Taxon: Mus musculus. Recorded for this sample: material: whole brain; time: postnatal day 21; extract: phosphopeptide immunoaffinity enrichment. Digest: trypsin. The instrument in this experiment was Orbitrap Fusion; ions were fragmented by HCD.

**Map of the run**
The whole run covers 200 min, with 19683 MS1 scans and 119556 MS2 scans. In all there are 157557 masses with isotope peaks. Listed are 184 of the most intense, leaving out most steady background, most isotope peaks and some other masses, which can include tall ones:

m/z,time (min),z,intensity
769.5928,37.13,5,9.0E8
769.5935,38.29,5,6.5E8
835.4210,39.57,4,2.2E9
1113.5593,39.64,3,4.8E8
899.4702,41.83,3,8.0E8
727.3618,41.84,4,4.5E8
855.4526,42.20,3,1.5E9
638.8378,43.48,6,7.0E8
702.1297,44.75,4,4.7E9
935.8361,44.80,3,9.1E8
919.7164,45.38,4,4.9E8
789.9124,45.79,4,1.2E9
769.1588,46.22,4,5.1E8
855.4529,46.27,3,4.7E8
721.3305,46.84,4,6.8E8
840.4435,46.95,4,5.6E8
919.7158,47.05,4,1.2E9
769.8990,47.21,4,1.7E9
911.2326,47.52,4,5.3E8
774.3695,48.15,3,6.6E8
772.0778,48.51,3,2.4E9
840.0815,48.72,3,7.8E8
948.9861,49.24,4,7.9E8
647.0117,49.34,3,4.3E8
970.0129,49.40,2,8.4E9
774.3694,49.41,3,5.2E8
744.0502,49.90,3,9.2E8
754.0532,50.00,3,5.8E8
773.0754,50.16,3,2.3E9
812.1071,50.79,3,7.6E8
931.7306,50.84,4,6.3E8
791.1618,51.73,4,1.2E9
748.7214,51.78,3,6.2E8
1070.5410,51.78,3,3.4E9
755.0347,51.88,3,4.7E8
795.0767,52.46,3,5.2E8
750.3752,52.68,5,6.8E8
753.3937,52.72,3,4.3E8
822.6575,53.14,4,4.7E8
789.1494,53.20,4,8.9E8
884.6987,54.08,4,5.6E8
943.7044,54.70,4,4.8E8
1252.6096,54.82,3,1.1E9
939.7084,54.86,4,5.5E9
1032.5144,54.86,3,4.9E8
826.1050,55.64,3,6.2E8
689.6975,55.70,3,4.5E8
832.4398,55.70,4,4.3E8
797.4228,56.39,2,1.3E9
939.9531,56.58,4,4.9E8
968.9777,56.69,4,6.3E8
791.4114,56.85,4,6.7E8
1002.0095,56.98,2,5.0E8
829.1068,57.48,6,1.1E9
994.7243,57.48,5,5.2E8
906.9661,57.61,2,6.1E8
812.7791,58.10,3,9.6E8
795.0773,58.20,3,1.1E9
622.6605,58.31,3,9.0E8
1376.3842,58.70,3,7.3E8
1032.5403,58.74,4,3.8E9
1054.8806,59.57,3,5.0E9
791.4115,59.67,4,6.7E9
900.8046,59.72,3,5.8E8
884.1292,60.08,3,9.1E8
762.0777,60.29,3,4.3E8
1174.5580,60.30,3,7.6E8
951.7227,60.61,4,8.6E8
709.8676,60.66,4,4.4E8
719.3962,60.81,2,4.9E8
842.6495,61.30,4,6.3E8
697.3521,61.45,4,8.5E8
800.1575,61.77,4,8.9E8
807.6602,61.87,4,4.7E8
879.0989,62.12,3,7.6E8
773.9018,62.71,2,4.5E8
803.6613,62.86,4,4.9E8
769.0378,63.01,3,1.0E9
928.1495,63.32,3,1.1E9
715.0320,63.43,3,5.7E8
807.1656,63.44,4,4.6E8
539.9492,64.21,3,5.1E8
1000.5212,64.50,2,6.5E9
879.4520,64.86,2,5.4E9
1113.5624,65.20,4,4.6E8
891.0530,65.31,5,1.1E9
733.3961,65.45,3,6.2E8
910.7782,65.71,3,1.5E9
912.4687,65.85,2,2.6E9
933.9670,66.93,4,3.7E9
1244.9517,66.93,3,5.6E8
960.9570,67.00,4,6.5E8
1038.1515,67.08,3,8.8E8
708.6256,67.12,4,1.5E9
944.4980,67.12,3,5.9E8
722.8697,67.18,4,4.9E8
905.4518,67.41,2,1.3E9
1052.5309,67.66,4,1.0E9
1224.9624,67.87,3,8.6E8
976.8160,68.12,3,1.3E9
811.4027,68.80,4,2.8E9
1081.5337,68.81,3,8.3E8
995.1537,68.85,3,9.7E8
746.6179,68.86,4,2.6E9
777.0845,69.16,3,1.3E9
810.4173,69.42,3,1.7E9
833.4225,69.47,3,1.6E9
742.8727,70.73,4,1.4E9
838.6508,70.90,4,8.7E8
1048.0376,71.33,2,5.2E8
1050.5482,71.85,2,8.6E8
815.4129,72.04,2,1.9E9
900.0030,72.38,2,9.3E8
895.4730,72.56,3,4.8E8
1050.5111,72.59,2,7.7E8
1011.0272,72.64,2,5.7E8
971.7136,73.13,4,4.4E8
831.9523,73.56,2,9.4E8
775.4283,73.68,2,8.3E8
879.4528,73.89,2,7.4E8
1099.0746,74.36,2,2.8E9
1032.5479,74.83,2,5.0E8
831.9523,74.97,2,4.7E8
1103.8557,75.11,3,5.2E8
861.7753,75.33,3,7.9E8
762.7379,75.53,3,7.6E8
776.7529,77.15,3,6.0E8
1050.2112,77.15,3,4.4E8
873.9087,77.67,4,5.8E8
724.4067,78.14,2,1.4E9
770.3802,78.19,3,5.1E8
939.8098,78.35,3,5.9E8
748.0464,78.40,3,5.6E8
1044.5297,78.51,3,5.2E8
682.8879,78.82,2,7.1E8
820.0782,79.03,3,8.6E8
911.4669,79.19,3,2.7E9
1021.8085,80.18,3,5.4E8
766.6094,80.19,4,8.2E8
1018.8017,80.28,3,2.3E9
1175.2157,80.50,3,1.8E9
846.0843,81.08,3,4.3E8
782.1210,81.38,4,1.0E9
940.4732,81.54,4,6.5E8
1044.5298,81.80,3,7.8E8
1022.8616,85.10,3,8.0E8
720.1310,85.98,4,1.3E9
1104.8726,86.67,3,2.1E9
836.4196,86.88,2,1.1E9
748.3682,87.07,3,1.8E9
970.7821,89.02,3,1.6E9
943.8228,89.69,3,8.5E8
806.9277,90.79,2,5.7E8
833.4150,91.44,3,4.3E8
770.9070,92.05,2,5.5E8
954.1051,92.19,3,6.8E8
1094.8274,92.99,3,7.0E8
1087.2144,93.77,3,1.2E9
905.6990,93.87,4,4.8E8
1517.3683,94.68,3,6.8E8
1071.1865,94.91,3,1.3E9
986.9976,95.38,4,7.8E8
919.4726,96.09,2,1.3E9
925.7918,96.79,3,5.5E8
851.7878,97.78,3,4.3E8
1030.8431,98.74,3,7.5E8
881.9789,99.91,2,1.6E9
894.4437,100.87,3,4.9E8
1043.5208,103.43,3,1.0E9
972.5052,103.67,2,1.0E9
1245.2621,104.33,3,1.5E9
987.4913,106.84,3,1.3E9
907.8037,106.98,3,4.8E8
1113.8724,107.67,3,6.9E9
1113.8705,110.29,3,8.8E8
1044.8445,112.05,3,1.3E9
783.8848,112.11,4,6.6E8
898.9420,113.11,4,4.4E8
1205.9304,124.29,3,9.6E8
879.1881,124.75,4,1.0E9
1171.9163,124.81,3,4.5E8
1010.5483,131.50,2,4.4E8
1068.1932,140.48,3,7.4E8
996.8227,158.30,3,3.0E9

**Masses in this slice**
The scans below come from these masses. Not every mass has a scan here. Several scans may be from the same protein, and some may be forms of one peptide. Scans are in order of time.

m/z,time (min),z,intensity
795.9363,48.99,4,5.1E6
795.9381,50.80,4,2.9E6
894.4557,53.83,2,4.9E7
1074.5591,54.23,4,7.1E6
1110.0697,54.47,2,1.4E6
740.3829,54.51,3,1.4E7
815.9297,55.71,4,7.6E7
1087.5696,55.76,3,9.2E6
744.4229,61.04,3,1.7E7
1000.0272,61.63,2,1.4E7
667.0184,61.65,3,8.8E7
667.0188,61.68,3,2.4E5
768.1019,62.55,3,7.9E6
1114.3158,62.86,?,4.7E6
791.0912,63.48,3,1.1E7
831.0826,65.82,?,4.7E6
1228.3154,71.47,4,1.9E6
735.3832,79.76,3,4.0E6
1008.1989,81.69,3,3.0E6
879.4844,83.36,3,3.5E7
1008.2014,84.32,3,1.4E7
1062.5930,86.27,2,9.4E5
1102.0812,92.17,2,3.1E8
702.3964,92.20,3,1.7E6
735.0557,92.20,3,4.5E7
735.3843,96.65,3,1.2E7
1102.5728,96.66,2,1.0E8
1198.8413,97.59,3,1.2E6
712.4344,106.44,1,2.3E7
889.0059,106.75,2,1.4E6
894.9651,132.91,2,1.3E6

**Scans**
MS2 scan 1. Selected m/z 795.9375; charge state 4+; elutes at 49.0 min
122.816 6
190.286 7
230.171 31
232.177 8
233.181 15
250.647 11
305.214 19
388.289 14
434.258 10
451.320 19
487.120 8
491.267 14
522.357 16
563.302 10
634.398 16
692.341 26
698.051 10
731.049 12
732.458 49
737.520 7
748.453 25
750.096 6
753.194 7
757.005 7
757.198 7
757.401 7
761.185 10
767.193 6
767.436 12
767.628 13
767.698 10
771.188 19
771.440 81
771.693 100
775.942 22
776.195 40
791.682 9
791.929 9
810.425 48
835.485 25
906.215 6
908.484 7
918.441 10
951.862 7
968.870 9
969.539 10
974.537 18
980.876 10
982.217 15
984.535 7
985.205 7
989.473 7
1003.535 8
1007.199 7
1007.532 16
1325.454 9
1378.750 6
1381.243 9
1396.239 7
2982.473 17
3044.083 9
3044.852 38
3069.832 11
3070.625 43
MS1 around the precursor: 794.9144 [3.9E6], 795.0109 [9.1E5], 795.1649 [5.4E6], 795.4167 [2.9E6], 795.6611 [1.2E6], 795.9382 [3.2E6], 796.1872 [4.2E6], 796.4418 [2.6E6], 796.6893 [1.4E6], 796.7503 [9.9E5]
Best hit: (+304.21)-EEEPEAEK(+304.21)S(+79.97)PVK(+304.21)SPEAK(+304.21)
Estimated confidence: 99%
Fragment assignments: whole tag (305.214); b1 (434.258); y1 (451.320); y2 (522.357); b2 (563.302); y6++ (634.398); b3 (692.341); y8++ (732.458); y4 (748.453); precursor-H3PO4++++ (771.440); precursor-H3PO4++++ isotope (771.693); precursor-NH3++++ (791.682); precursor-NH3++++ isotope (791.929); b9-H3PO4++ (810.425); y5 (835.485); b11-H3PO4++ (908.484); b5 (918.441); b6 (989.473)

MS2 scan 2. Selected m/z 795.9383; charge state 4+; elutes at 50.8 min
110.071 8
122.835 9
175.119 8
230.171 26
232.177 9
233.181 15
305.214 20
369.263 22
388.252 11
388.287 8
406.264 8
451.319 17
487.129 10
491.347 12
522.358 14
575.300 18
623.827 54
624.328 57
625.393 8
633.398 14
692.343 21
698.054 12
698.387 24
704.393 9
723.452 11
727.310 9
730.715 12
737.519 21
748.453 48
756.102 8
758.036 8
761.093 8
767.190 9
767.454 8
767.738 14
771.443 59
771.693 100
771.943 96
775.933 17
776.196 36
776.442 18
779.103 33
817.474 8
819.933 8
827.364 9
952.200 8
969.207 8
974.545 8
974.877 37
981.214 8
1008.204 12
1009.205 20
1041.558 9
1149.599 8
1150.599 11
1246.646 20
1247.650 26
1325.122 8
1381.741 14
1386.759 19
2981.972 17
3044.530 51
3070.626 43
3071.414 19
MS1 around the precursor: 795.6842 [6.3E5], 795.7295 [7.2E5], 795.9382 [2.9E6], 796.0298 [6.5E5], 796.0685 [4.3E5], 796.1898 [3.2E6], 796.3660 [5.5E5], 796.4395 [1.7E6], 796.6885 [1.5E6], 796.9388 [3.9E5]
Same precursor as scan 1, but 2 min later. A modification may sit on another residue here, which would move the fragments between the two sites. Recurring here: that scan's b3, y1, y2 and y4.
Best hit: (+304.21)-EEEPEAEK(+304.21)SPVK(+304.21)S(+79.97)PEAK(+304.21)
Estimated confidence: 90%
Fragment assignments: whole tag (305.214); a1 (406.264); y1 (451.319); y2 (522.358); y6-H3PO4++ (625.393); b3 (692.343); y8-H3PO4++ (723.452); y4 (748.453); b12+++ (756.102); precursor-H3PO4++++ (771.443); precursor-H3PO4++++ isotope (771.693); precursor-H3PO4++++ 2nd isotope (771.943); y5-H3PO4 (817.474)

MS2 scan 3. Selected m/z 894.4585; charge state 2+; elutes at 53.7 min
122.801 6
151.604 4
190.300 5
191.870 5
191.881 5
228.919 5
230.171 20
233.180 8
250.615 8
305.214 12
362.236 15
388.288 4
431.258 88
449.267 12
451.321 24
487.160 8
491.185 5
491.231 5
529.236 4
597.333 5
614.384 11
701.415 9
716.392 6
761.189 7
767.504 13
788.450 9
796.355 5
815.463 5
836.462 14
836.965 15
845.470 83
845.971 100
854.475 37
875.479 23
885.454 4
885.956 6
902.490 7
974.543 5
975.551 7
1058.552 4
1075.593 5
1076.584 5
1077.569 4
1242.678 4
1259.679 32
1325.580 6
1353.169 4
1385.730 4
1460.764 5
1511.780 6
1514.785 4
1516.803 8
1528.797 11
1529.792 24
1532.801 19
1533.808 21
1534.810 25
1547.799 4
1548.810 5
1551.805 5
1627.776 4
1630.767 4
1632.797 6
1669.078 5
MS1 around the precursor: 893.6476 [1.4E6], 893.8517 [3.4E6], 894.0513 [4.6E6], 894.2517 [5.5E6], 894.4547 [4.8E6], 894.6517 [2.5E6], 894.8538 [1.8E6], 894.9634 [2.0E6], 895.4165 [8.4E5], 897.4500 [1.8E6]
Best hit: (+304.21)-GS(+79.97)PSTVSSSYK(+304.21)
Estimated confidence: 99%
Fragment assignments: whole tag (305.214); b1 (362.236); b2-H3PO4 (431.258); y1 (451.321); b2 (529.236); y2 (614.384); y3 (701.415); b5-H3PO4 (716.392); y4 (788.450); b5-H2O (796.355); b6-H3PO4 (815.463); precursor-H3PO4++ (845.470); precursor-H3PO4++ isotope (845.971); y5 (875.479); precursor-H2O++ (885.454); precursor-H2O++ isotope (885.956); b7-H3PO4 (902.490); y6 (974.543); y7 (1075.593); y9 (1259.679)

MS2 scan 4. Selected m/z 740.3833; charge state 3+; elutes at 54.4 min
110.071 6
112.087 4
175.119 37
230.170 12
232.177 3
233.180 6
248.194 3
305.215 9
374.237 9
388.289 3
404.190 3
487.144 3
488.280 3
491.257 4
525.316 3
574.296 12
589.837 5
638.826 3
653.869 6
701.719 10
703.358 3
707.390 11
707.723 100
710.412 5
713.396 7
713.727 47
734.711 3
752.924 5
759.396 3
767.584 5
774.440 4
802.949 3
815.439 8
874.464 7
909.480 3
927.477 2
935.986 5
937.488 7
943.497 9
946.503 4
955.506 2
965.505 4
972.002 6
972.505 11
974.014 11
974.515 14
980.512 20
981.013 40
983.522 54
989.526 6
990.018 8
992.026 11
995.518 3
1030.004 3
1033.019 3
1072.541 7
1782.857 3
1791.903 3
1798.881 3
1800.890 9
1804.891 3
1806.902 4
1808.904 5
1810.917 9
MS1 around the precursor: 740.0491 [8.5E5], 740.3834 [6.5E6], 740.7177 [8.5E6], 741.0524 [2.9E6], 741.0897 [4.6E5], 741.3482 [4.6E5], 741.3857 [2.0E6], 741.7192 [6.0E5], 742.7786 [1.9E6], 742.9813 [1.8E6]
Best hit: (+304.21)-S(+79.97)NEK(+304.21)EQLQGLNDR
Estimated confidence: 99%
Fragment assignments: imm R-NH3 (112.087); y1 (175.119); whole tag (305.215); y3 (404.190); b2-H3PO4 (488.280); b4-H3PO4++ (525.316); y5 (574.296); b5-H3PO4++ (589.837); b5++ (638.826); b6-H3PO4++ (653.869); precursor-H3PO4+++ (707.723); b7-H3PO4++ (710.412); precursor-NH3+++ (734.711); y10++ (752.924); b7++ (759.396); b8-H3PO4++ (774.440); b9-H3PO4++ (802.949); y7 (815.439); y12++ (874.464); y8 (943.497); b11++ (965.505); y9 (1072.541)

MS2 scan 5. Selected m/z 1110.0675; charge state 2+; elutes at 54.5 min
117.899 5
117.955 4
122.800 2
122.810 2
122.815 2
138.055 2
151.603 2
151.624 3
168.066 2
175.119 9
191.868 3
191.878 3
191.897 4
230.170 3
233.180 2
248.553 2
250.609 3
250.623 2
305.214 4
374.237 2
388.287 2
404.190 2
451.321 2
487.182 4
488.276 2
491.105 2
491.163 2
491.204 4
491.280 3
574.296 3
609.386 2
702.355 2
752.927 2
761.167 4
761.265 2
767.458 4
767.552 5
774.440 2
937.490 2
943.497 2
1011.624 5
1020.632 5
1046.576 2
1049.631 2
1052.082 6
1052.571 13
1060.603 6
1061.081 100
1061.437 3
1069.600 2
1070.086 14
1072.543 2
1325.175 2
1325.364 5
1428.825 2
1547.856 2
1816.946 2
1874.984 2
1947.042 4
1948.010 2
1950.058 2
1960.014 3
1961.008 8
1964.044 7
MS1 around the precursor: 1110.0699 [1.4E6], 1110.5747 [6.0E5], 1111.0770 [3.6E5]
Same neutral mass as scan 4, at another charge and at about the same time. Shared peaks include that scan's y1, y3, y5, y8, y9 and y10++.
Best hit: (+304.21)-S(+79.97)NEK(+304.21)EQLQGLNDR
Estimated confidence: 99%
Fragment assignments: y1 (175.119); whole tag (305.214); y3 (404.190); b2-H3PO4 (488.276); y5 (574.296); y6 (702.355); y10++ (752.927); b8-H3PO4++ (774.440); y8 (943.497); b4-H3PO4 (1049.631); precursor-H3PO4++ (1061.081); y9 (1072.543); b12-H3PO4 (1947.042)

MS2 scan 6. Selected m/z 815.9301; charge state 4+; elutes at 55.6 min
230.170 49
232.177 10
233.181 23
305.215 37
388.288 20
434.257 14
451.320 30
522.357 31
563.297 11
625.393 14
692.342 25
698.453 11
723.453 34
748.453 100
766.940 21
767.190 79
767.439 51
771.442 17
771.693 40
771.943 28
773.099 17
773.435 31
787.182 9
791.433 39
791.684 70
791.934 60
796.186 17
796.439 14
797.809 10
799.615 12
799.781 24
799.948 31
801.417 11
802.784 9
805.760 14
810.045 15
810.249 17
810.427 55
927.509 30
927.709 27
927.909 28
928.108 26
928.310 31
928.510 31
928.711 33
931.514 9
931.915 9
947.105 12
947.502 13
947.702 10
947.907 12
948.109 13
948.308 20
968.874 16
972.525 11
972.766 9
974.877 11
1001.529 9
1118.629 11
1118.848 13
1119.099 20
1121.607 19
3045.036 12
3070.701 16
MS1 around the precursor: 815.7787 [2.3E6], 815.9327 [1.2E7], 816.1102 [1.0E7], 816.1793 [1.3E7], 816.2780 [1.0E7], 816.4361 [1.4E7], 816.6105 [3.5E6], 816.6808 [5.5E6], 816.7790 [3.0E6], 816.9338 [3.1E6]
Compared with scan 2, this peptide measures about 79.97 Da heavier. Shared peaks include that scan's b3, y1, y2 and y4.
Best hit: (+304.21)-EEEPEAEK(+304.21)S(+79.97)PVK(+304.21)S(+79.97)PEAK(+304.21)
Estimated confidence: 99%
Fragment assignments: whole tag (305.215); b1 (434.257); y1 (451.320); y2 (522.357); b2 (563.297); y6-H3PO4++ (625.393); b3 (692.342); y8-H3PO4++ (723.453); y4 (748.453); precursor-H3PO4++++ (791.433); precursor-H3PO4++++ isotope (791.684); precursor-H3PO4++++ 2nd isotope (791.934); b9-H3PO4++ (810.427)

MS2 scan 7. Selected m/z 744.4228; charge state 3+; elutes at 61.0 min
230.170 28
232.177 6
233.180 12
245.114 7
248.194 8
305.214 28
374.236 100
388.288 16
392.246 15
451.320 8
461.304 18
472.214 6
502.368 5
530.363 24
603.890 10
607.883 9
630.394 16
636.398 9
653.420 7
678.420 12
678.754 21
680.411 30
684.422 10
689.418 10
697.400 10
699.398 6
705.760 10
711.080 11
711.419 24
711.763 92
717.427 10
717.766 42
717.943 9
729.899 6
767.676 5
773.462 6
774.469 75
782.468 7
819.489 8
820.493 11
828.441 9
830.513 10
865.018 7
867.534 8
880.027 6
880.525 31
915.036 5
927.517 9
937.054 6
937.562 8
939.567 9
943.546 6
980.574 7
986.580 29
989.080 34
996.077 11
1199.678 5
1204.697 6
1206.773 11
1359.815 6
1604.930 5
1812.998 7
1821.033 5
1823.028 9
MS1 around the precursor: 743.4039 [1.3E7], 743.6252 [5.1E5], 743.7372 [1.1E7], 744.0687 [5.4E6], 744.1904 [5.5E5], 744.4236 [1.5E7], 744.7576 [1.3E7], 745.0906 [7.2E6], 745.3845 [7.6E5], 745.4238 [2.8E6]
Best hit: (+304.21)-S(+79.97)PVEEVK(+304.21)PK(+304.21)PE
Estimated confidence: 99%
Fragment assignments: y2 (245.114); whole tag (305.214); b1 (472.214); y5++ (603.890); y6++ (653.420); b7-H3PO4++ (680.411); b4-H3PO4 (699.398); precursor-H3PO4+++ (711.763); y7++ (717.943); y8-H2O++ (773.462); y4 (774.469); y8++ (782.468); b5-H3PO4 (828.441); y10++ (880.525); b6-H3PO4 (927.517); int(PVEEVK(+304.21)) (986.580); y5 (1206.773); b7-H3PO4 (1359.815)

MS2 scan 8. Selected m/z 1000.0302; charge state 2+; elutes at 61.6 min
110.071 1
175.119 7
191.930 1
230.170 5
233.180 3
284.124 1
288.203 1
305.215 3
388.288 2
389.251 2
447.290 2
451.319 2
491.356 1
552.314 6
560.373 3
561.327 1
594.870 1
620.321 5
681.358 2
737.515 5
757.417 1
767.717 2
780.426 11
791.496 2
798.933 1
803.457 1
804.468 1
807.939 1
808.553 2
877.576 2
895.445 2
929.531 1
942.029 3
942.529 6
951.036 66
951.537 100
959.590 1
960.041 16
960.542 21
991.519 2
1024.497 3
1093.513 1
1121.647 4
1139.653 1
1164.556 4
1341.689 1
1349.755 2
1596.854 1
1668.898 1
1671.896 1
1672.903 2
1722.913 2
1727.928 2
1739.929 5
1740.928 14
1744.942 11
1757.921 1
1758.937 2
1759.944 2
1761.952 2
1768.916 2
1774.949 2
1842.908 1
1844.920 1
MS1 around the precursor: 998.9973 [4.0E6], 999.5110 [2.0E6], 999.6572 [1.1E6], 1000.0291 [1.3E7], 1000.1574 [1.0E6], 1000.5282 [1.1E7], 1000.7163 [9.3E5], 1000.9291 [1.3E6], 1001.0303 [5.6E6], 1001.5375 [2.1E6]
Best hit: (+304.21)-K(+304.21)AS(+79.97)EDVEYTLR
Estimated confidence: 99%
Fragment assignments: y1 (175.119); y2 (288.203); whole tag (305.215); y3 (389.251); y4 (552.314); b5-H3PO4++ (561.327); y5 (681.358); b1 (737.515); y6 (780.426); b2 (808.553); b3-H3PO4 (877.576); y7 (895.445); precursor-H3PO4++ (951.036); precursor-H3PO4++ isotope (951.537); precursor-NH3++ (991.519); y8 (1024.497); y9-H3PO4 (1093.513); b5-H3PO4 (1121.647); y10-H3PO4 (1164.556); b7-H3PO4 (1349.755)

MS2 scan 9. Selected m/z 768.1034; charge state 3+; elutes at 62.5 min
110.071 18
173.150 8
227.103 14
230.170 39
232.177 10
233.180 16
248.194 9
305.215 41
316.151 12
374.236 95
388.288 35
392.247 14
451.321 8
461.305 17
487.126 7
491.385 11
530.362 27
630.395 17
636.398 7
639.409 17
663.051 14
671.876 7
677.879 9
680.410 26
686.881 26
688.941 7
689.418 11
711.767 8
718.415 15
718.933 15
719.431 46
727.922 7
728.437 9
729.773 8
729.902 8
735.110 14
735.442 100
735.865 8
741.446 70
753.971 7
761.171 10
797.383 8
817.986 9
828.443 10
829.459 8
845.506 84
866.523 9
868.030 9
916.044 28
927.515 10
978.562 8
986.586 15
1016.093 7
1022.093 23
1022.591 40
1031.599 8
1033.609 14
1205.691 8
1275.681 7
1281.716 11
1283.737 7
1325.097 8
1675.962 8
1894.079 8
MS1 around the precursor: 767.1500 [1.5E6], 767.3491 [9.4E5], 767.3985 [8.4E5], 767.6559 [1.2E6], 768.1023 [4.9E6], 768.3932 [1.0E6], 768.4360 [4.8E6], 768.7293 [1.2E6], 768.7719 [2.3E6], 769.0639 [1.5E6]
Relative to scan 7, this peptide measures about 71.04 Da heavier. Moved by the same mass, divided by the ion's charge: scan 7's y2 to 316.151 (y3 here), y4 to 845.506 (y5 here), y5++ to 639.409 (y6++ here), y6++ to 688.941 (y7++ here), y8++ to 817.986 (y9++ here).
Best hit: (+304.21)-S(+79.97)PVEEVK(+304.21)PK(+304.21)PEA
Estimated confidence: 99%
Fragment assignments: whole tag (305.215); y3 (316.151); y6++ (639.409); b7-H3PO4++ (680.410); y7++ (688.941); precursor-H3PO4+++ (735.442); b4 (797.383); y9++ (817.986); b5-H3PO4 (828.443); y5 (845.506); y11++ (916.044); b6-H3PO4 (927.515); int(PVEEVK(+304.21)) (986.586); b10-H2O++ (1033.609)

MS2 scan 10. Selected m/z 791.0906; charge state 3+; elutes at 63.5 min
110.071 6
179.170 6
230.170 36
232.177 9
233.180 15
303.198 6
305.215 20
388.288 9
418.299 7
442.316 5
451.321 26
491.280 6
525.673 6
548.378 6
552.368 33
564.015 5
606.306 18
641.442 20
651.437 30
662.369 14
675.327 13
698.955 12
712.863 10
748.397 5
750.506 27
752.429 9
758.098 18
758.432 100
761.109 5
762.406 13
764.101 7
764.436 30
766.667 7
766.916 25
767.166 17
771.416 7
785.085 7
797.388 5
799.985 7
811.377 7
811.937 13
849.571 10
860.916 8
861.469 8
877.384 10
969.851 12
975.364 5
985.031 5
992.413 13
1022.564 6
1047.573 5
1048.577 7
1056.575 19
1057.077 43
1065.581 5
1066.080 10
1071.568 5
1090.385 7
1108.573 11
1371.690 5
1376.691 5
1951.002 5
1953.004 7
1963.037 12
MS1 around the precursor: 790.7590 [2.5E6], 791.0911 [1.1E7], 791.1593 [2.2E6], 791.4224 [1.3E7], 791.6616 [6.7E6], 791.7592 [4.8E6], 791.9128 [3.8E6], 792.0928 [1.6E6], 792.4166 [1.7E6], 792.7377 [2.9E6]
Best hit: (+304.21)-GEDS(+79.97)SDDK(+304.21)VVVTK(+304.21)
Estimated confidence: 98%
Fragment assignments: whole tag (305.215); y1 (451.321); b2 (491.280); y2 (552.368); b3 (606.306); y6++ (641.442); y3 (651.437); b4-H3PO4 (675.327); y7++ (698.955); b8-H3PO4++ (712.863); y4 (750.506); precursor-H3PO4+++ (758.432); precursor-H2O+++ (785.085); y9++ (799.985); b9++ (811.377); b10-H3PO4++ (811.937); y5 (849.571); b10++ (860.916); b11-H3PO4++ (861.469); b6-H3PO4 (877.384); b6 (975.364); b7-H3PO4 (992.413); b7 (1090.385)

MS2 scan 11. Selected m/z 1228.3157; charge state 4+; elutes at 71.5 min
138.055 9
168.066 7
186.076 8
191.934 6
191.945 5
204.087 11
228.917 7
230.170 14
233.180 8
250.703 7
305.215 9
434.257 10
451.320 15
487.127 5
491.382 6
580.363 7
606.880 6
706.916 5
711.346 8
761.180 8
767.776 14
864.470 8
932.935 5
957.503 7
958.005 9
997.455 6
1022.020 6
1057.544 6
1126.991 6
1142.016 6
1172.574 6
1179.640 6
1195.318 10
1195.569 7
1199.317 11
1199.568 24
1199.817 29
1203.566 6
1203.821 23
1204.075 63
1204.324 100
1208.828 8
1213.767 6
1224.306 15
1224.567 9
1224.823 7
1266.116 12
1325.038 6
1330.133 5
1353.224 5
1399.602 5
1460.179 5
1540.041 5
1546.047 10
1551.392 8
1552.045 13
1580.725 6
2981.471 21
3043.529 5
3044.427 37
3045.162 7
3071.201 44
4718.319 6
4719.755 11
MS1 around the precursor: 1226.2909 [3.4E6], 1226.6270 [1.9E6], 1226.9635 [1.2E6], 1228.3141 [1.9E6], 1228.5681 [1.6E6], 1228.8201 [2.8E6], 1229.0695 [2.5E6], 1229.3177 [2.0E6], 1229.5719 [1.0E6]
Best hit: (+304.21)-EGS(+79.97)SEK(+304.21)DEGEQEEEEGETEAEGEGEEAEAK(+304.21)EEK(+304.21)
Estimated confidence: 55%
Other possibilities: (+304.21)-EGSS(+79.97)EK(+304.21)DEGEQEEEEGETEAEGEGEEAEAK(+304.21)EEK(+304.21) (35%)
The fragments leave the site open.
Fragment assignments, assuming the first: whole tag (305.215); b1 (434.257); y1 (451.320); y2 (580.363); y5++ (606.880); y7++ (706.916); b7++ (711.346); y10++ (864.470); b11++ (932.935); y12++ (957.503); y12++ isotope (958.005); b12++ (997.455); y13++ (1022.020); y14++ (1057.544); b15-H3PO4++ (1142.016); y16++ (1172.574); precursor-H3PO4++++ (1203.821); precursor-H3PO4++++ isotope (1204.075); precursor-H3PO4++++ 2nd isotope (1204.324); y19++ (1330.133)

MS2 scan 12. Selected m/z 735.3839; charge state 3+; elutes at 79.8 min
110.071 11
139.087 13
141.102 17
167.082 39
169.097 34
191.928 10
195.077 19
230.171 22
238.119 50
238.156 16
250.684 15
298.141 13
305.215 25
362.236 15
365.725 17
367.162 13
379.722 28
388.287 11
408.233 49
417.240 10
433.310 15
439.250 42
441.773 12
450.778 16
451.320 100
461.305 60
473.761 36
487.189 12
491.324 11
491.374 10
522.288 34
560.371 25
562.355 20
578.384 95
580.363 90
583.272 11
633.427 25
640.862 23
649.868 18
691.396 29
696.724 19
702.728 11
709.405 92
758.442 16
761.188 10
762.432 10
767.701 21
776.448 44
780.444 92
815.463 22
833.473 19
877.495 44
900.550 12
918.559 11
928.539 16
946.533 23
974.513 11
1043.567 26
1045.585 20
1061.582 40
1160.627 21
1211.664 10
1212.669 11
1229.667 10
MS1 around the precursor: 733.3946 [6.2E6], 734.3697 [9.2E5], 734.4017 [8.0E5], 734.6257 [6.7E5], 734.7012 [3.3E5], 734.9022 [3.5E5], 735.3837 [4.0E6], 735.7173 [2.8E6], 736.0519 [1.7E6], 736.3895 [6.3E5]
Best hit: (+304.21)-GVVT(+79.97)N(+0.98)GLDVSPAEEK(+304.21)
Estimated confidence: 90%
Fragment assignments: int(PA-CO) (141.102); int(PA) (169.097); int(PAE) (298.141); whole tag (305.215); b1 (362.236); a2 (433.310); y5++ (439.250); y1 (451.320); b2 (461.305); y6-H2O++ (473.761); b3 (560.371); y2-H2O (562.355); y2 (580.363); y3-H2O (691.396); precursor-H3PO4+++ (702.728); y3 (709.405); b5-H3PO4 (758.442); y4-H2O (762.432); y4 (780.444); b6-H3PO4 (815.463); y5 (877.495); b7-H3PO4 (928.539); b8-H3PO4 (1043.567); y7-H2O (1045.585); b10-H3PO4 (1229.667)

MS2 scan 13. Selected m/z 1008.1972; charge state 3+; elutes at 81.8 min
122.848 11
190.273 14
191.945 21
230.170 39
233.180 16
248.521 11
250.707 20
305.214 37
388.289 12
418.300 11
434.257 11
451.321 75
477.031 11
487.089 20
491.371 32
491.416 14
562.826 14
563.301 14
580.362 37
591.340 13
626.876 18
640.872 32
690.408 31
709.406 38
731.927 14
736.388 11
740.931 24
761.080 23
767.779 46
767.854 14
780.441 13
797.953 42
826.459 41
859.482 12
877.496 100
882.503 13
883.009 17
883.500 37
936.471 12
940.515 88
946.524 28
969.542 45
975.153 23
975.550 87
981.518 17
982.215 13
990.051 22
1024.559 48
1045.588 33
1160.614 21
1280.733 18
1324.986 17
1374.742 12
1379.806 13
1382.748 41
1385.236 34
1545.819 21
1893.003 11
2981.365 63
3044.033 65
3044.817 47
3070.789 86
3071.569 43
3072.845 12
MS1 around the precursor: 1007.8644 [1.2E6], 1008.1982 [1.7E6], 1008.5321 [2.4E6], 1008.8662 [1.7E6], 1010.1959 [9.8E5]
Against scan 12, the neutral mass is about 818.44 Da heavier. Recurring here: scan 12's y1, y2, y3, y4 and y5.
Best hit: (+304.21)-EEEK(+304.21)GVVTNGLDVS(+79.97)PAEEK(+304.21)
Estimated confidence: 99%
Fragment assignments: whole tag (305.214); b1 (434.257); y1 (451.321); b4++ (562.826); b2 (563.301); y2 (580.362); b5++ (591.340); b6++ (640.872); b7++ (690.408); y3 (709.406); b8-H2O++ (731.927); b8++ (740.931); y4 (780.441); b9++ (797.953); b10++ (826.459); y5-H2O (859.482); y5 (877.496); b11++ (883.009); b12++ (940.515); y6-H3PO4 (946.524); b13++ (990.051); b14-H3PO4++ (1024.559); y7-H3PO4 (1045.588); y8-H3PO4 (1160.614); b6 (1280.733); b7 (1379.806); y12-H3PO4 (1545.819)

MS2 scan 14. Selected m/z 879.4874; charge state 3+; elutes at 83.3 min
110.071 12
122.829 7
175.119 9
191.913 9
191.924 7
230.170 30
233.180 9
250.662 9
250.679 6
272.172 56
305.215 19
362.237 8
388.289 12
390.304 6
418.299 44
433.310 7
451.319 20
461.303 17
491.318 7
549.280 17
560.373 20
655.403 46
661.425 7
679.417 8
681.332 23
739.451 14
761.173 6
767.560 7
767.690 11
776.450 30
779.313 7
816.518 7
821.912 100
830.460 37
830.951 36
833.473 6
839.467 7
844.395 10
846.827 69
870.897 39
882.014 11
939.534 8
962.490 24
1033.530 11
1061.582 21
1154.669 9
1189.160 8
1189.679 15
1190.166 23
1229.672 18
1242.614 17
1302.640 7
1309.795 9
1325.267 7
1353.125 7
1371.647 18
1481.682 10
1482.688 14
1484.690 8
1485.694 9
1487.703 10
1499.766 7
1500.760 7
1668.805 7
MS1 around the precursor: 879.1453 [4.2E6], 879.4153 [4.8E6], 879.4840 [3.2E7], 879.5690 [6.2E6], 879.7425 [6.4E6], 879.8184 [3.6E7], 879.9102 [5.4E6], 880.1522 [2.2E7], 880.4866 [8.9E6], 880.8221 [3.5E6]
Against scan 12, the neutral mass is about 432.31 Da heavier. Shared peaks include scan 12's b1, b2, b3 and y1. Moved by the same mass, divided by the ion's charge: scan 12's y5 to 1309.795 (y6 here), y5++ to 655.403 (y6++ here).
Best hit: (+304.21)-GVVTN(+0.98)GLDVS(+79.97)PAEEK(+304.21)K(+304.21)
Estimated confidence: 90%
Fragment assignments: whole tag (305.215); b1 (362.237); a2 (433.310); y1 (451.319); b2 (461.303); b3 (560.373); y6++ (655.403); b4 (661.425); y8-H3PO4++ (739.451); b5 (776.450); b6 (833.473); precursor-H3PO4+++ (846.827); y11-H3PO4++ (882.014); y12-H3PO4++ (939.534); b8 (1061.582); b10-H3PO4 (1229.672); y6 (1309.795)

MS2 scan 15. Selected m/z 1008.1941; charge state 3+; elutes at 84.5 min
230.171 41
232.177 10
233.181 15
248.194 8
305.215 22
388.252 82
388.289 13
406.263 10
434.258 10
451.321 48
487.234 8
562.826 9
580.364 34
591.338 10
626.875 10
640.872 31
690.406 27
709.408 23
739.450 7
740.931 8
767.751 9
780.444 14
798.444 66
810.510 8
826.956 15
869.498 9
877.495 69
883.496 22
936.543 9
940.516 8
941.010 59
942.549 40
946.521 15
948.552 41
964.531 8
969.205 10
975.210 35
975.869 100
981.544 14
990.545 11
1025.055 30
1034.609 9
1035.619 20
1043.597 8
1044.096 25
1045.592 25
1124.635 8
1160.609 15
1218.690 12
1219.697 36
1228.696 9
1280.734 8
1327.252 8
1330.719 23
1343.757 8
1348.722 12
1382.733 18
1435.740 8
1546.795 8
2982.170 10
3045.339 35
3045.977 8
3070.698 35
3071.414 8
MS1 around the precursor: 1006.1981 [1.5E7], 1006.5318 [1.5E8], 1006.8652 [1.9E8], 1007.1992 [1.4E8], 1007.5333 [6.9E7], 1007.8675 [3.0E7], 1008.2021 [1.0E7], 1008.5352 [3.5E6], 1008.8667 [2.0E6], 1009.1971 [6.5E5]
Same precursor as scan 13, but 3 min later. Recurring here: scan 13's b7++, b8++, b12++, y1, y2, y3, y4 and y5.
Best hit: (+304.21)-EEEK(+304.21)GVVTNGLDVS(+79.97)PAEEK(+304.21)
Estimated confidence: 99%
Fragment assignments: whole tag (305.215); a1 (406.263); b1 (434.258); y1 (451.321); b4++ (562.826); y2 (580.364); b5++ (591.338); b6++ (640.872); b7++ (690.406); y3 (709.408); b8++ (740.931); y4 (780.444); y5 (877.495); b12++ (940.516); y6-H3PO4 (946.521); b13-NH3++ (981.544); y7-H3PO4 (1045.592); b4 (1124.635); y8-H3PO4 (1160.609); b6 (1280.734); y10-H3PO4 (1330.719)

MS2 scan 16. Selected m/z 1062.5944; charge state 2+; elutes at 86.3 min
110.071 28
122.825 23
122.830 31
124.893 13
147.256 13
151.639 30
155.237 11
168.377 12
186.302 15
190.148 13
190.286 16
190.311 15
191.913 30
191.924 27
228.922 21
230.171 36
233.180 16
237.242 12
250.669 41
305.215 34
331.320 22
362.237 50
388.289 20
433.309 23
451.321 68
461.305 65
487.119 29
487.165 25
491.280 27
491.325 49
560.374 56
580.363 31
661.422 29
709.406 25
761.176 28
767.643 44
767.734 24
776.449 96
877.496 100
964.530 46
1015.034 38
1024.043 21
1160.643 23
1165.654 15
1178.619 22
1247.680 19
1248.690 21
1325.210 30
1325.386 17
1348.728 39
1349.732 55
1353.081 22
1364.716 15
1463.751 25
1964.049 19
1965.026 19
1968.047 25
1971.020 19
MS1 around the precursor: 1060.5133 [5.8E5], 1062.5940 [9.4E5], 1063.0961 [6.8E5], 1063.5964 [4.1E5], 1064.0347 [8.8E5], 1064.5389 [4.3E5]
Relative to scan 12, this peptide measures about 79.96 Da lighter. Shared peaks include that scan's b1, b2, b3, y1, y2, y3 and y5.
Best hit: (+304.21)-GVVTN(+0.98)GLDVSPAEEK(+304.21)
Estimated confidence: 99%
Fragment assignments: whole tag (305.215); b1 (362.237); a2 (433.309); y1 (451.321); b2 (461.305); b3 (560.374); y2 (580.363); b4 (661.422); y3 (709.406); b5 (776.449); y5 (877.496); y6 (964.530); b9 (1160.643); y8 (1178.619); b10 (1247.680); b10 isotope (1248.690); y10 (1348.728); y10 isotope (1349.732); y11 (1463.751)

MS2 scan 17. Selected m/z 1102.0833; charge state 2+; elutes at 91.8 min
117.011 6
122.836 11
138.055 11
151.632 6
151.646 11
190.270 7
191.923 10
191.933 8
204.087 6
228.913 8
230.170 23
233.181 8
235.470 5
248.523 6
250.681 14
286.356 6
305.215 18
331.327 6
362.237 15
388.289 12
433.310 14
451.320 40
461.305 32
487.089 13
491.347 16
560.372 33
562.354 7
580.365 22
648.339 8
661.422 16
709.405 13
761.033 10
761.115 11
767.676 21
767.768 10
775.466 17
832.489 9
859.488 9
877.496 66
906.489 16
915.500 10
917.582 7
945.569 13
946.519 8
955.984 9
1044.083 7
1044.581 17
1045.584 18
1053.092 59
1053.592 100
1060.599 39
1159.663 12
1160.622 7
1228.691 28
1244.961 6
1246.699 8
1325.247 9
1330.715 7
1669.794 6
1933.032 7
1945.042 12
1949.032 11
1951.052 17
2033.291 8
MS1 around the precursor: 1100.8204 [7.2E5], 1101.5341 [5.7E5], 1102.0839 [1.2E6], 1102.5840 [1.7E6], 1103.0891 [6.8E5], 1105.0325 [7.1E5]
Relative to scan 12, this peptide measures about 0.98 Da lighter. The peaks in common include scan 12's b1, b2, b3, y1, y2, y3 and y5.
Best hit: (+304.21)-GVVTNGLDVS(+79.97)PAEEK(+304.21)
Estimated confidence: 99%
Fragment assignments: whole tag (305.215); b1 (362.237); a2 (433.310); y1 (451.320); b2 (461.305); b3 (560.372); y2-H2O (562.354); y2 (580.365); b4 (661.422); y3 (709.405); b5 (775.466); b6 (832.489); y5-H2O (859.488); y5 (877.496); b7 (945.569); y6-H3PO4 (946.519); y7-H3PO4 (1045.584); precursor-H3PO4++ (1053.092); precursor-H3PO4++ isotope (1053.592); b8 (1060.599); b9 (1159.663); y8-H3PO4 (1160.622); b10-H3PO4 (1228.691); y10-H3PO4 (1330.715)

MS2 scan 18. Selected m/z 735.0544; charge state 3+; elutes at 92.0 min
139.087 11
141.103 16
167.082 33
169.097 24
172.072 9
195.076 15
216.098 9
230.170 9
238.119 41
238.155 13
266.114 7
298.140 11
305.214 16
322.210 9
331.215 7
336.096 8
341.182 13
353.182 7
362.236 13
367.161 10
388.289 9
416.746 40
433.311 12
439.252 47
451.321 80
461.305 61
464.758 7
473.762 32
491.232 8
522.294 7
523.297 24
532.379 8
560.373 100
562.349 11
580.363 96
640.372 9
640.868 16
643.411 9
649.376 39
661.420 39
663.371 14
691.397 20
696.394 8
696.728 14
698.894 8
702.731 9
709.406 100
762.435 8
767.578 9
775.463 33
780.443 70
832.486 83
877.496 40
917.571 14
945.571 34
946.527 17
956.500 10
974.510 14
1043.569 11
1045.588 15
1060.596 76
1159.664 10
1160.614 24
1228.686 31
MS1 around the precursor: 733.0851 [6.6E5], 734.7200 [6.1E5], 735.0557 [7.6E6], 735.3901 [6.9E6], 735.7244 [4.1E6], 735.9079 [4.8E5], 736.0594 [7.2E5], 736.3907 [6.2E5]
The same neutral mass as scan 17, in a different charge state and at about the same time. The peaks in common include that scan's b6, b7, b8, b9, y1, y2, y3 and y5.
Best hit: (+304.21)-GVVTNGLDVS(+79.97)PAEEK(+304.21)
Estimated confidence: 99%
Fragment assignments: int(PA-CO) (141.103); int(PA) (169.097); int(NG) (172.072); int(TN) (216.098); int(PAE) (298.140); whole tag (305.214); int(S(+79.97)PA) (336.096); b1 (362.236); a2 (433.311); y5++ (439.252); y1 (451.321); b2 (461.305); y6-H3PO4++ (473.762); y7-H3PO4++ (523.297); a3 (532.379); b3 (560.373); y2-H2O (562.349); y2 (580.363); b4-H2O (643.411); b4 (661.420); y3-H2O (691.397); y3 (709.406); y4-H2O (762.435); b5 (775.463); y4 (780.443); b6 (832.486); y5 (877.496); a7 (917.571); b7 (945.571); y6-H3PO4 (946.527); b8-NH3 (1043.569); y7-H3PO4 (1045.588); b8 (1060.596); b9 (1159.664); y8-H3PO4 (1160.614); b10-H3PO4 (1228.686)

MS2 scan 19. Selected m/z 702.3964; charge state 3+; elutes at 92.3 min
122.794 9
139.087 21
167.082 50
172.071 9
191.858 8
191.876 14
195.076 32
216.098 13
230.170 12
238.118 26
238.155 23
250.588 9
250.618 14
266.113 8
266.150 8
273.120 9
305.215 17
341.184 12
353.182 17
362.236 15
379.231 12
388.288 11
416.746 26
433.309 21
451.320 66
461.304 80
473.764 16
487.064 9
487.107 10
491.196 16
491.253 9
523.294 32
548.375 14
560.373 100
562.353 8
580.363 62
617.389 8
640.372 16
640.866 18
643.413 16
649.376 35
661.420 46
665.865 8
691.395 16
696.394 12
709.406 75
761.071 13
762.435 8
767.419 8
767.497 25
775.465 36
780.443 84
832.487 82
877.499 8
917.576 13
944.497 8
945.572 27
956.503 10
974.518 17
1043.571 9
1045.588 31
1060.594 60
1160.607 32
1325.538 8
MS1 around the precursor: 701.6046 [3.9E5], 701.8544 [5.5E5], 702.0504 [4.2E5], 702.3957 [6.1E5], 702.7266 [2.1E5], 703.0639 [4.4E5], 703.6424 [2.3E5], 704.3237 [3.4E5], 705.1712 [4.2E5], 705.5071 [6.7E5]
Compared with scan 16, this peptide measures about 19.01 Da lighter. Shared peaks include that scan's b1, b2, b3, b4, y1, y2, y3 and y5.
Best hit: (+304.21)-GVVTNGLDVS(-18.01)PAEEK(+304.21)
Estimated confidence: 90%
Fragment assignments: int(S(-18.01)P-CO) (139.087); int(S(-18.01)P) (167.082); int(NG) (172.071); int(TN) (216.098); int(S(-18.01)PA) (238.118); int(VS(-18.01)P) (266.150); int(TNG) (273.120); whole tag (305.215); b1 (362.236); a2 (433.309); y1 (451.320); b2 (461.304); y6++ (473.764); y7++ (523.294); b3 (560.373); y2-H2O (562.353); y2 (580.363); b4-H2O (643.413); b4 (661.420); y10++ (665.865); y3-H2O (691.395); precursor-H2O+++ (696.394); y3 (709.406); y4-H2O (762.435); b5 (775.465); y4 (780.443); b6 (832.487); y5 (877.499); a7 (917.576); b7 (945.572); b8-NH3 (1043.571); y7 (1045.588); b8 (1060.594); y8 (1160.607)

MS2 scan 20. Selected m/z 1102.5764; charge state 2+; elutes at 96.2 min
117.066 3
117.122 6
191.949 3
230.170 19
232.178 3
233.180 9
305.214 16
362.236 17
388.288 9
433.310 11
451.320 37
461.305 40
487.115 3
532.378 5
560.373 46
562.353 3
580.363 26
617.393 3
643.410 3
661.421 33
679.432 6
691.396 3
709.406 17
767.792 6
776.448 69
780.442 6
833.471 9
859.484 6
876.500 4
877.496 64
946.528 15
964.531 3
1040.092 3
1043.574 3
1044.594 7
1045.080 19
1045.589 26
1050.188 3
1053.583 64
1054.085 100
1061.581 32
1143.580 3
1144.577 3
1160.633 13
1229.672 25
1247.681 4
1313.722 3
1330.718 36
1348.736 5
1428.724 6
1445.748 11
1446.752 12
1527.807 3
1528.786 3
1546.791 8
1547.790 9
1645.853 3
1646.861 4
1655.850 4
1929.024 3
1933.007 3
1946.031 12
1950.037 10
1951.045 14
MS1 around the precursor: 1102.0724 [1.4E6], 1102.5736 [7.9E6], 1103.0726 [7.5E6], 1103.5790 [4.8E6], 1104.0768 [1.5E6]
The same neutral mass as scan 12, at another charge, but 16 min later. Shared peaks include that scan's b1, b2, b3, y1, y2, y3, y4 and y5.
Best hit: (+304.21)-GVVT(+79.97)N(+0.98)GLDVSPAEEK(+304.21)
Estimated confidence: 90%
Fragment assignments: whole tag (305.214); b1 (362.236); a2 (433.310); y1 (451.320); b2 (461.305); a3 (532.378); b3 (560.373); y2-H2O (562.353); y2 (580.363); b4-H3PO4 (643.410); y3-H2O (691.396); y3 (709.406); y4 (780.442); y5-H2O (859.484); y5 (877.496); y6 (964.531); b8-H3PO4 (1043.574); y7-H2O (1045.589); precursor-H3PO4++ (1053.583); precursor-H3PO4++ isotope (1054.085); b10-H3PO4 (1229.672); y10-H2O (1330.718); y10 (1348.736); y11-H2O (1445.748); y11-H2O isotope (1446.752); y12-H3PO4 (1546.791); y12-H3PO4 isotope (1547.790); y13-H3PO4 (1645.853); y13-H3PO4 isotope (1646.861); b14-H3PO4 (1655.850)

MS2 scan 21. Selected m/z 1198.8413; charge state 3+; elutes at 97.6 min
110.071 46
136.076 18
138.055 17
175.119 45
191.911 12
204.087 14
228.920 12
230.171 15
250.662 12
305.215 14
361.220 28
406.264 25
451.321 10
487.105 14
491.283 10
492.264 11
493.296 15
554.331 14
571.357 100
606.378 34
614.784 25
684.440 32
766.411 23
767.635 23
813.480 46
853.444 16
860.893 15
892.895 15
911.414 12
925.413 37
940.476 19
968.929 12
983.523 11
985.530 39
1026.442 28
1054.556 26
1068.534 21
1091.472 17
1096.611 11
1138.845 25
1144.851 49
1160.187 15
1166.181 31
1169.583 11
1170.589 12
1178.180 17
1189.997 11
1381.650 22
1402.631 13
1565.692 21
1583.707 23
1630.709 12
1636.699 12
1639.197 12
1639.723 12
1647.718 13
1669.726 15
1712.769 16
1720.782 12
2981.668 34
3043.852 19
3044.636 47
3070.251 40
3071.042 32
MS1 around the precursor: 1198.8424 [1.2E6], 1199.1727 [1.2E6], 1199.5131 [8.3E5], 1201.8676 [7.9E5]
Best hit: (+304.21)-TSIC(+57.02)SSQC(+57.02)SSYFHSDEM(+15.99)DS(+79.97)GDELPISVR
Estimated confidence: 99%
Fragment assignments: imm H (110.071); imm Y (136.076); y1 (175.119); whole tag (305.215); y3 (361.220); b1 (406.264); b2 (493.296); y5-NH3 (554.331); y5 (571.357); b3 (606.378); y6 (684.440); b4 (766.411); y7 (813.480); b5 (853.444); y16-H3PO4++ (892.895); b13++ (925.413); b6 (940.476); b14++ (968.929); y9 (985.530); b15++ (1026.442); y10-H3PO4 (1054.556); b7 (1068.534); y19-H3PO4++ (1091.472); precursor-H3PO4+++ (1166.181); y11-H3PO4 (1169.583); y11-H3PO4 isotope (1170.589); b10 (1402.631); b11 (1565.692); y15-H3PO4 (1647.718); b12 (1712.769)

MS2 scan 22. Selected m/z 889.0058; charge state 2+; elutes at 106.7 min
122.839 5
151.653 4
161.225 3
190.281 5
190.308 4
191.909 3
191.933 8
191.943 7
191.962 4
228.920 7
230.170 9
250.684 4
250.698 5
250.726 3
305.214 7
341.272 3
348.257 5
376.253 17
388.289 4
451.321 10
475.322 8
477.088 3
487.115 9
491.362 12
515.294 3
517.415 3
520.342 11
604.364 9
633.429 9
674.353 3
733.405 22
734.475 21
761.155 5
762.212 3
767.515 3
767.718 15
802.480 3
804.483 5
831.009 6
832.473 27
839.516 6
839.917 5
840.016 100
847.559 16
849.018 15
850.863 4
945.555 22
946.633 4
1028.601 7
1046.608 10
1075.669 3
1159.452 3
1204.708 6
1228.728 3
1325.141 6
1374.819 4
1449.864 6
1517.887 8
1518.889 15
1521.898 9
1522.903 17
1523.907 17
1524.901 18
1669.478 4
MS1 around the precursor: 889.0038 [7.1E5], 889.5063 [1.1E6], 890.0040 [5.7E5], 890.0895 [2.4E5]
Best hit: (+304.21)-AVEEVITIS(+79.97)K(+304.21)
Estimated confidence: 99%
Fragment assignments: whole tag (305.214); a1 (348.257); b1 (376.253); y1 (451.321); b2 (475.322); y2-H3PO4 (520.342); b3 (604.364); y3-H3PO4 (633.429); b4 (733.405); y4-H3PO4 (734.475); a5 (804.483); b5 (832.473); precursor-H3PO4++ (840.016); y5-H3PO4 (847.559); b6 (945.555); y6-H3PO4 (946.633); b7-H2O (1028.601); b7 (1046.608); y7-H3PO4 (1075.669); y8-H3PO4 (1204.708)

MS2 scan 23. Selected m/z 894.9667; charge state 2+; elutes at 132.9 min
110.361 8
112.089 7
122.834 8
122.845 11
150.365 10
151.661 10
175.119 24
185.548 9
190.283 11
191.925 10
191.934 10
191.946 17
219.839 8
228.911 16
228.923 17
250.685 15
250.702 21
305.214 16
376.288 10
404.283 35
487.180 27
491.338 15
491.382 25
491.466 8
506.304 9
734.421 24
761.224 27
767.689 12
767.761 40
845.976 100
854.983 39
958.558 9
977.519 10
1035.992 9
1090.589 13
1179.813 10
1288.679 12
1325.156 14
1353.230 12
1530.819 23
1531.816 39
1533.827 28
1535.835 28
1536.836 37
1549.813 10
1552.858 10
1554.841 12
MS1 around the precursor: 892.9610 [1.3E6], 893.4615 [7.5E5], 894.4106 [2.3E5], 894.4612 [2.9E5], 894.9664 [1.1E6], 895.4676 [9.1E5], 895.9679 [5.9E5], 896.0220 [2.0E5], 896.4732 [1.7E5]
Best hit: (+304.21)-VQS(+79.97)LQDEVAFLR
Estimated confidence: 99%
Fragment assignments: imm R-NH3 (112.089); y1 (175.119); whole tag (305.214); a1 (376.288); b1 (404.283); y4 (506.304); y6 (734.421); precursor-H3PO4++ (845.976); y9 (1090.589)

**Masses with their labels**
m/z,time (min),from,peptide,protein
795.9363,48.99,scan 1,(+304.21)-EEEPEAEK(+304.21)S(+79.97)PVK(+304.21)SPEAK(+304.21),Nefm
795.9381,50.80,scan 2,(+304.21)-EEEPEAEK(+304.21)SPVK(+304.21)S(+79.97)PEAK(+304.21),Nefm
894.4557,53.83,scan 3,(+304.21)-GS(+79.97)PSTVSSSYK(+304.21),Nefm
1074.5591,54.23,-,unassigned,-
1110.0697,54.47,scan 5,(+304.21)-S(+79.97)NEK(+304.21)EQLQGLNDR,Nefm
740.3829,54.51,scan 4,(+304.21)-S(+79.97)NEK(+304.21)EQLQGLNDR,Nefm
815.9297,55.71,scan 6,(+304.21)-EEEPEAEK(+304.21)S(+79.97)PVK(+304.21)S(+79.97)PEAK(+304.21),Nefm
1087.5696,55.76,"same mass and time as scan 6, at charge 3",(+304.21)-EEEPEAEK(+304.21)S(+79.97)PVK(+304.21)S(+79.97)PEAK(+304.21),Nefm
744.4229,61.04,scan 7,(+304.21)-S(+79.97)PVEEVK(+304.21)PK(+304.21)PE,Nefm
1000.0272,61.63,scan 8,(+304.21)-K(+304.21)AS(+79.97)EDVEYTLR,Slc2a13
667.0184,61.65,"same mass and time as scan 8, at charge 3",(+304.21)-K(+304.21)AS(+79.97)EDVEYTLR,Slc2a13
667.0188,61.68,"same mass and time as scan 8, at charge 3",(+304.21)-K(+304.21)AS(+79.97)EDVEYTLR,Slc2a13
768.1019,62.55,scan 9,(+304.21)-S(+79.97)PVEEVK(+304.21)PK(+304.21)PEA,Nefm
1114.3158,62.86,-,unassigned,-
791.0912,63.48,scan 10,(+304.21)-GEDS(+79.97)SDDK(+304.21)VVVTK(+304.21),Nefm
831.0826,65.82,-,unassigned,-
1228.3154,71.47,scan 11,(+304.21)-EGS(+79.97)SEK(+304.21)DEGEQEEEEGETEAEGEGEEAEAK(+304.21)EEK(+304.21) (site uncertain),Nefm
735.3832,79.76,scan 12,(+304.21)-GVVT(+79.97)N(+0.98)GLDVSPAEEK(+304.21),Nefm
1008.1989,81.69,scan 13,(+304.21)-EEEK(+304.21)GVVTNGLDVS(+79.97)PAEEK(+304.21),Nefm
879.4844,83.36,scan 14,(+304.21)-GVVTN(+0.98)GLDVS(+79.97)PAEEK(+304.21)K(+304.21),Nefm
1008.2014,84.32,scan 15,(+304.21)-EEEK(+304.21)GVVTNGLDVS(+79.97)PAEEK(+304.21),Nefm
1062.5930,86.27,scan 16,(+304.21)-GVVTN(+0.98)GLDVSPAEEK(+304.21),Nefm
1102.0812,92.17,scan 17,(+304.21)-GVVTNGLDVS(+79.97)PAEEK(+304.21),Nefm
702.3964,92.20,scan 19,(+304.21)-GVVTNGLDVS(-18.01)PAEEK(+304.21),Nefm
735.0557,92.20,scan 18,(+304.21)-GVVTNGLDVS(+79.97)PAEEK(+304.21),Nefm
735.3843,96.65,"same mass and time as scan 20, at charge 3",(+304.21)-GVVT(+79.97)N(+0.98)GLDVSPAEEK(+304.21),Nefm
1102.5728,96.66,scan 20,(+304.21)-GVVT(+79.97)N(+0.98)GLDVSPAEEK(+304.21),Nefm
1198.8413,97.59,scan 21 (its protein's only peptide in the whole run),(+304.21)-TSIC(+57.02)SSQC(+57.02)SSYFHSDEM(+15.99)DS(+79.97)GDELPISVR,Prex2 (rests on one peptide)
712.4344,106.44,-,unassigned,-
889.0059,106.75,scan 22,(+304.21)-AVEEVITIS(+79.97)K(+304.21),Nefm
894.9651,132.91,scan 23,(+304.21)-VQS(+79.97)LQDEVAFLR,Nefm

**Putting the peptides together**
- Scans 1, 2, 3, 4, 5, 6, 7, 9, 10, 11, 12, 13, 14, 15, 16, 17, 18, 19, 20, 22 and 23: 12 peptides of Neurofilament medium polypeptide (Nefm, P08553). These scans cover residues 43-53, 97-109, 222-233, 494-510, 548-580, 610-621, 675-684 and 756-788 of its 848 residues.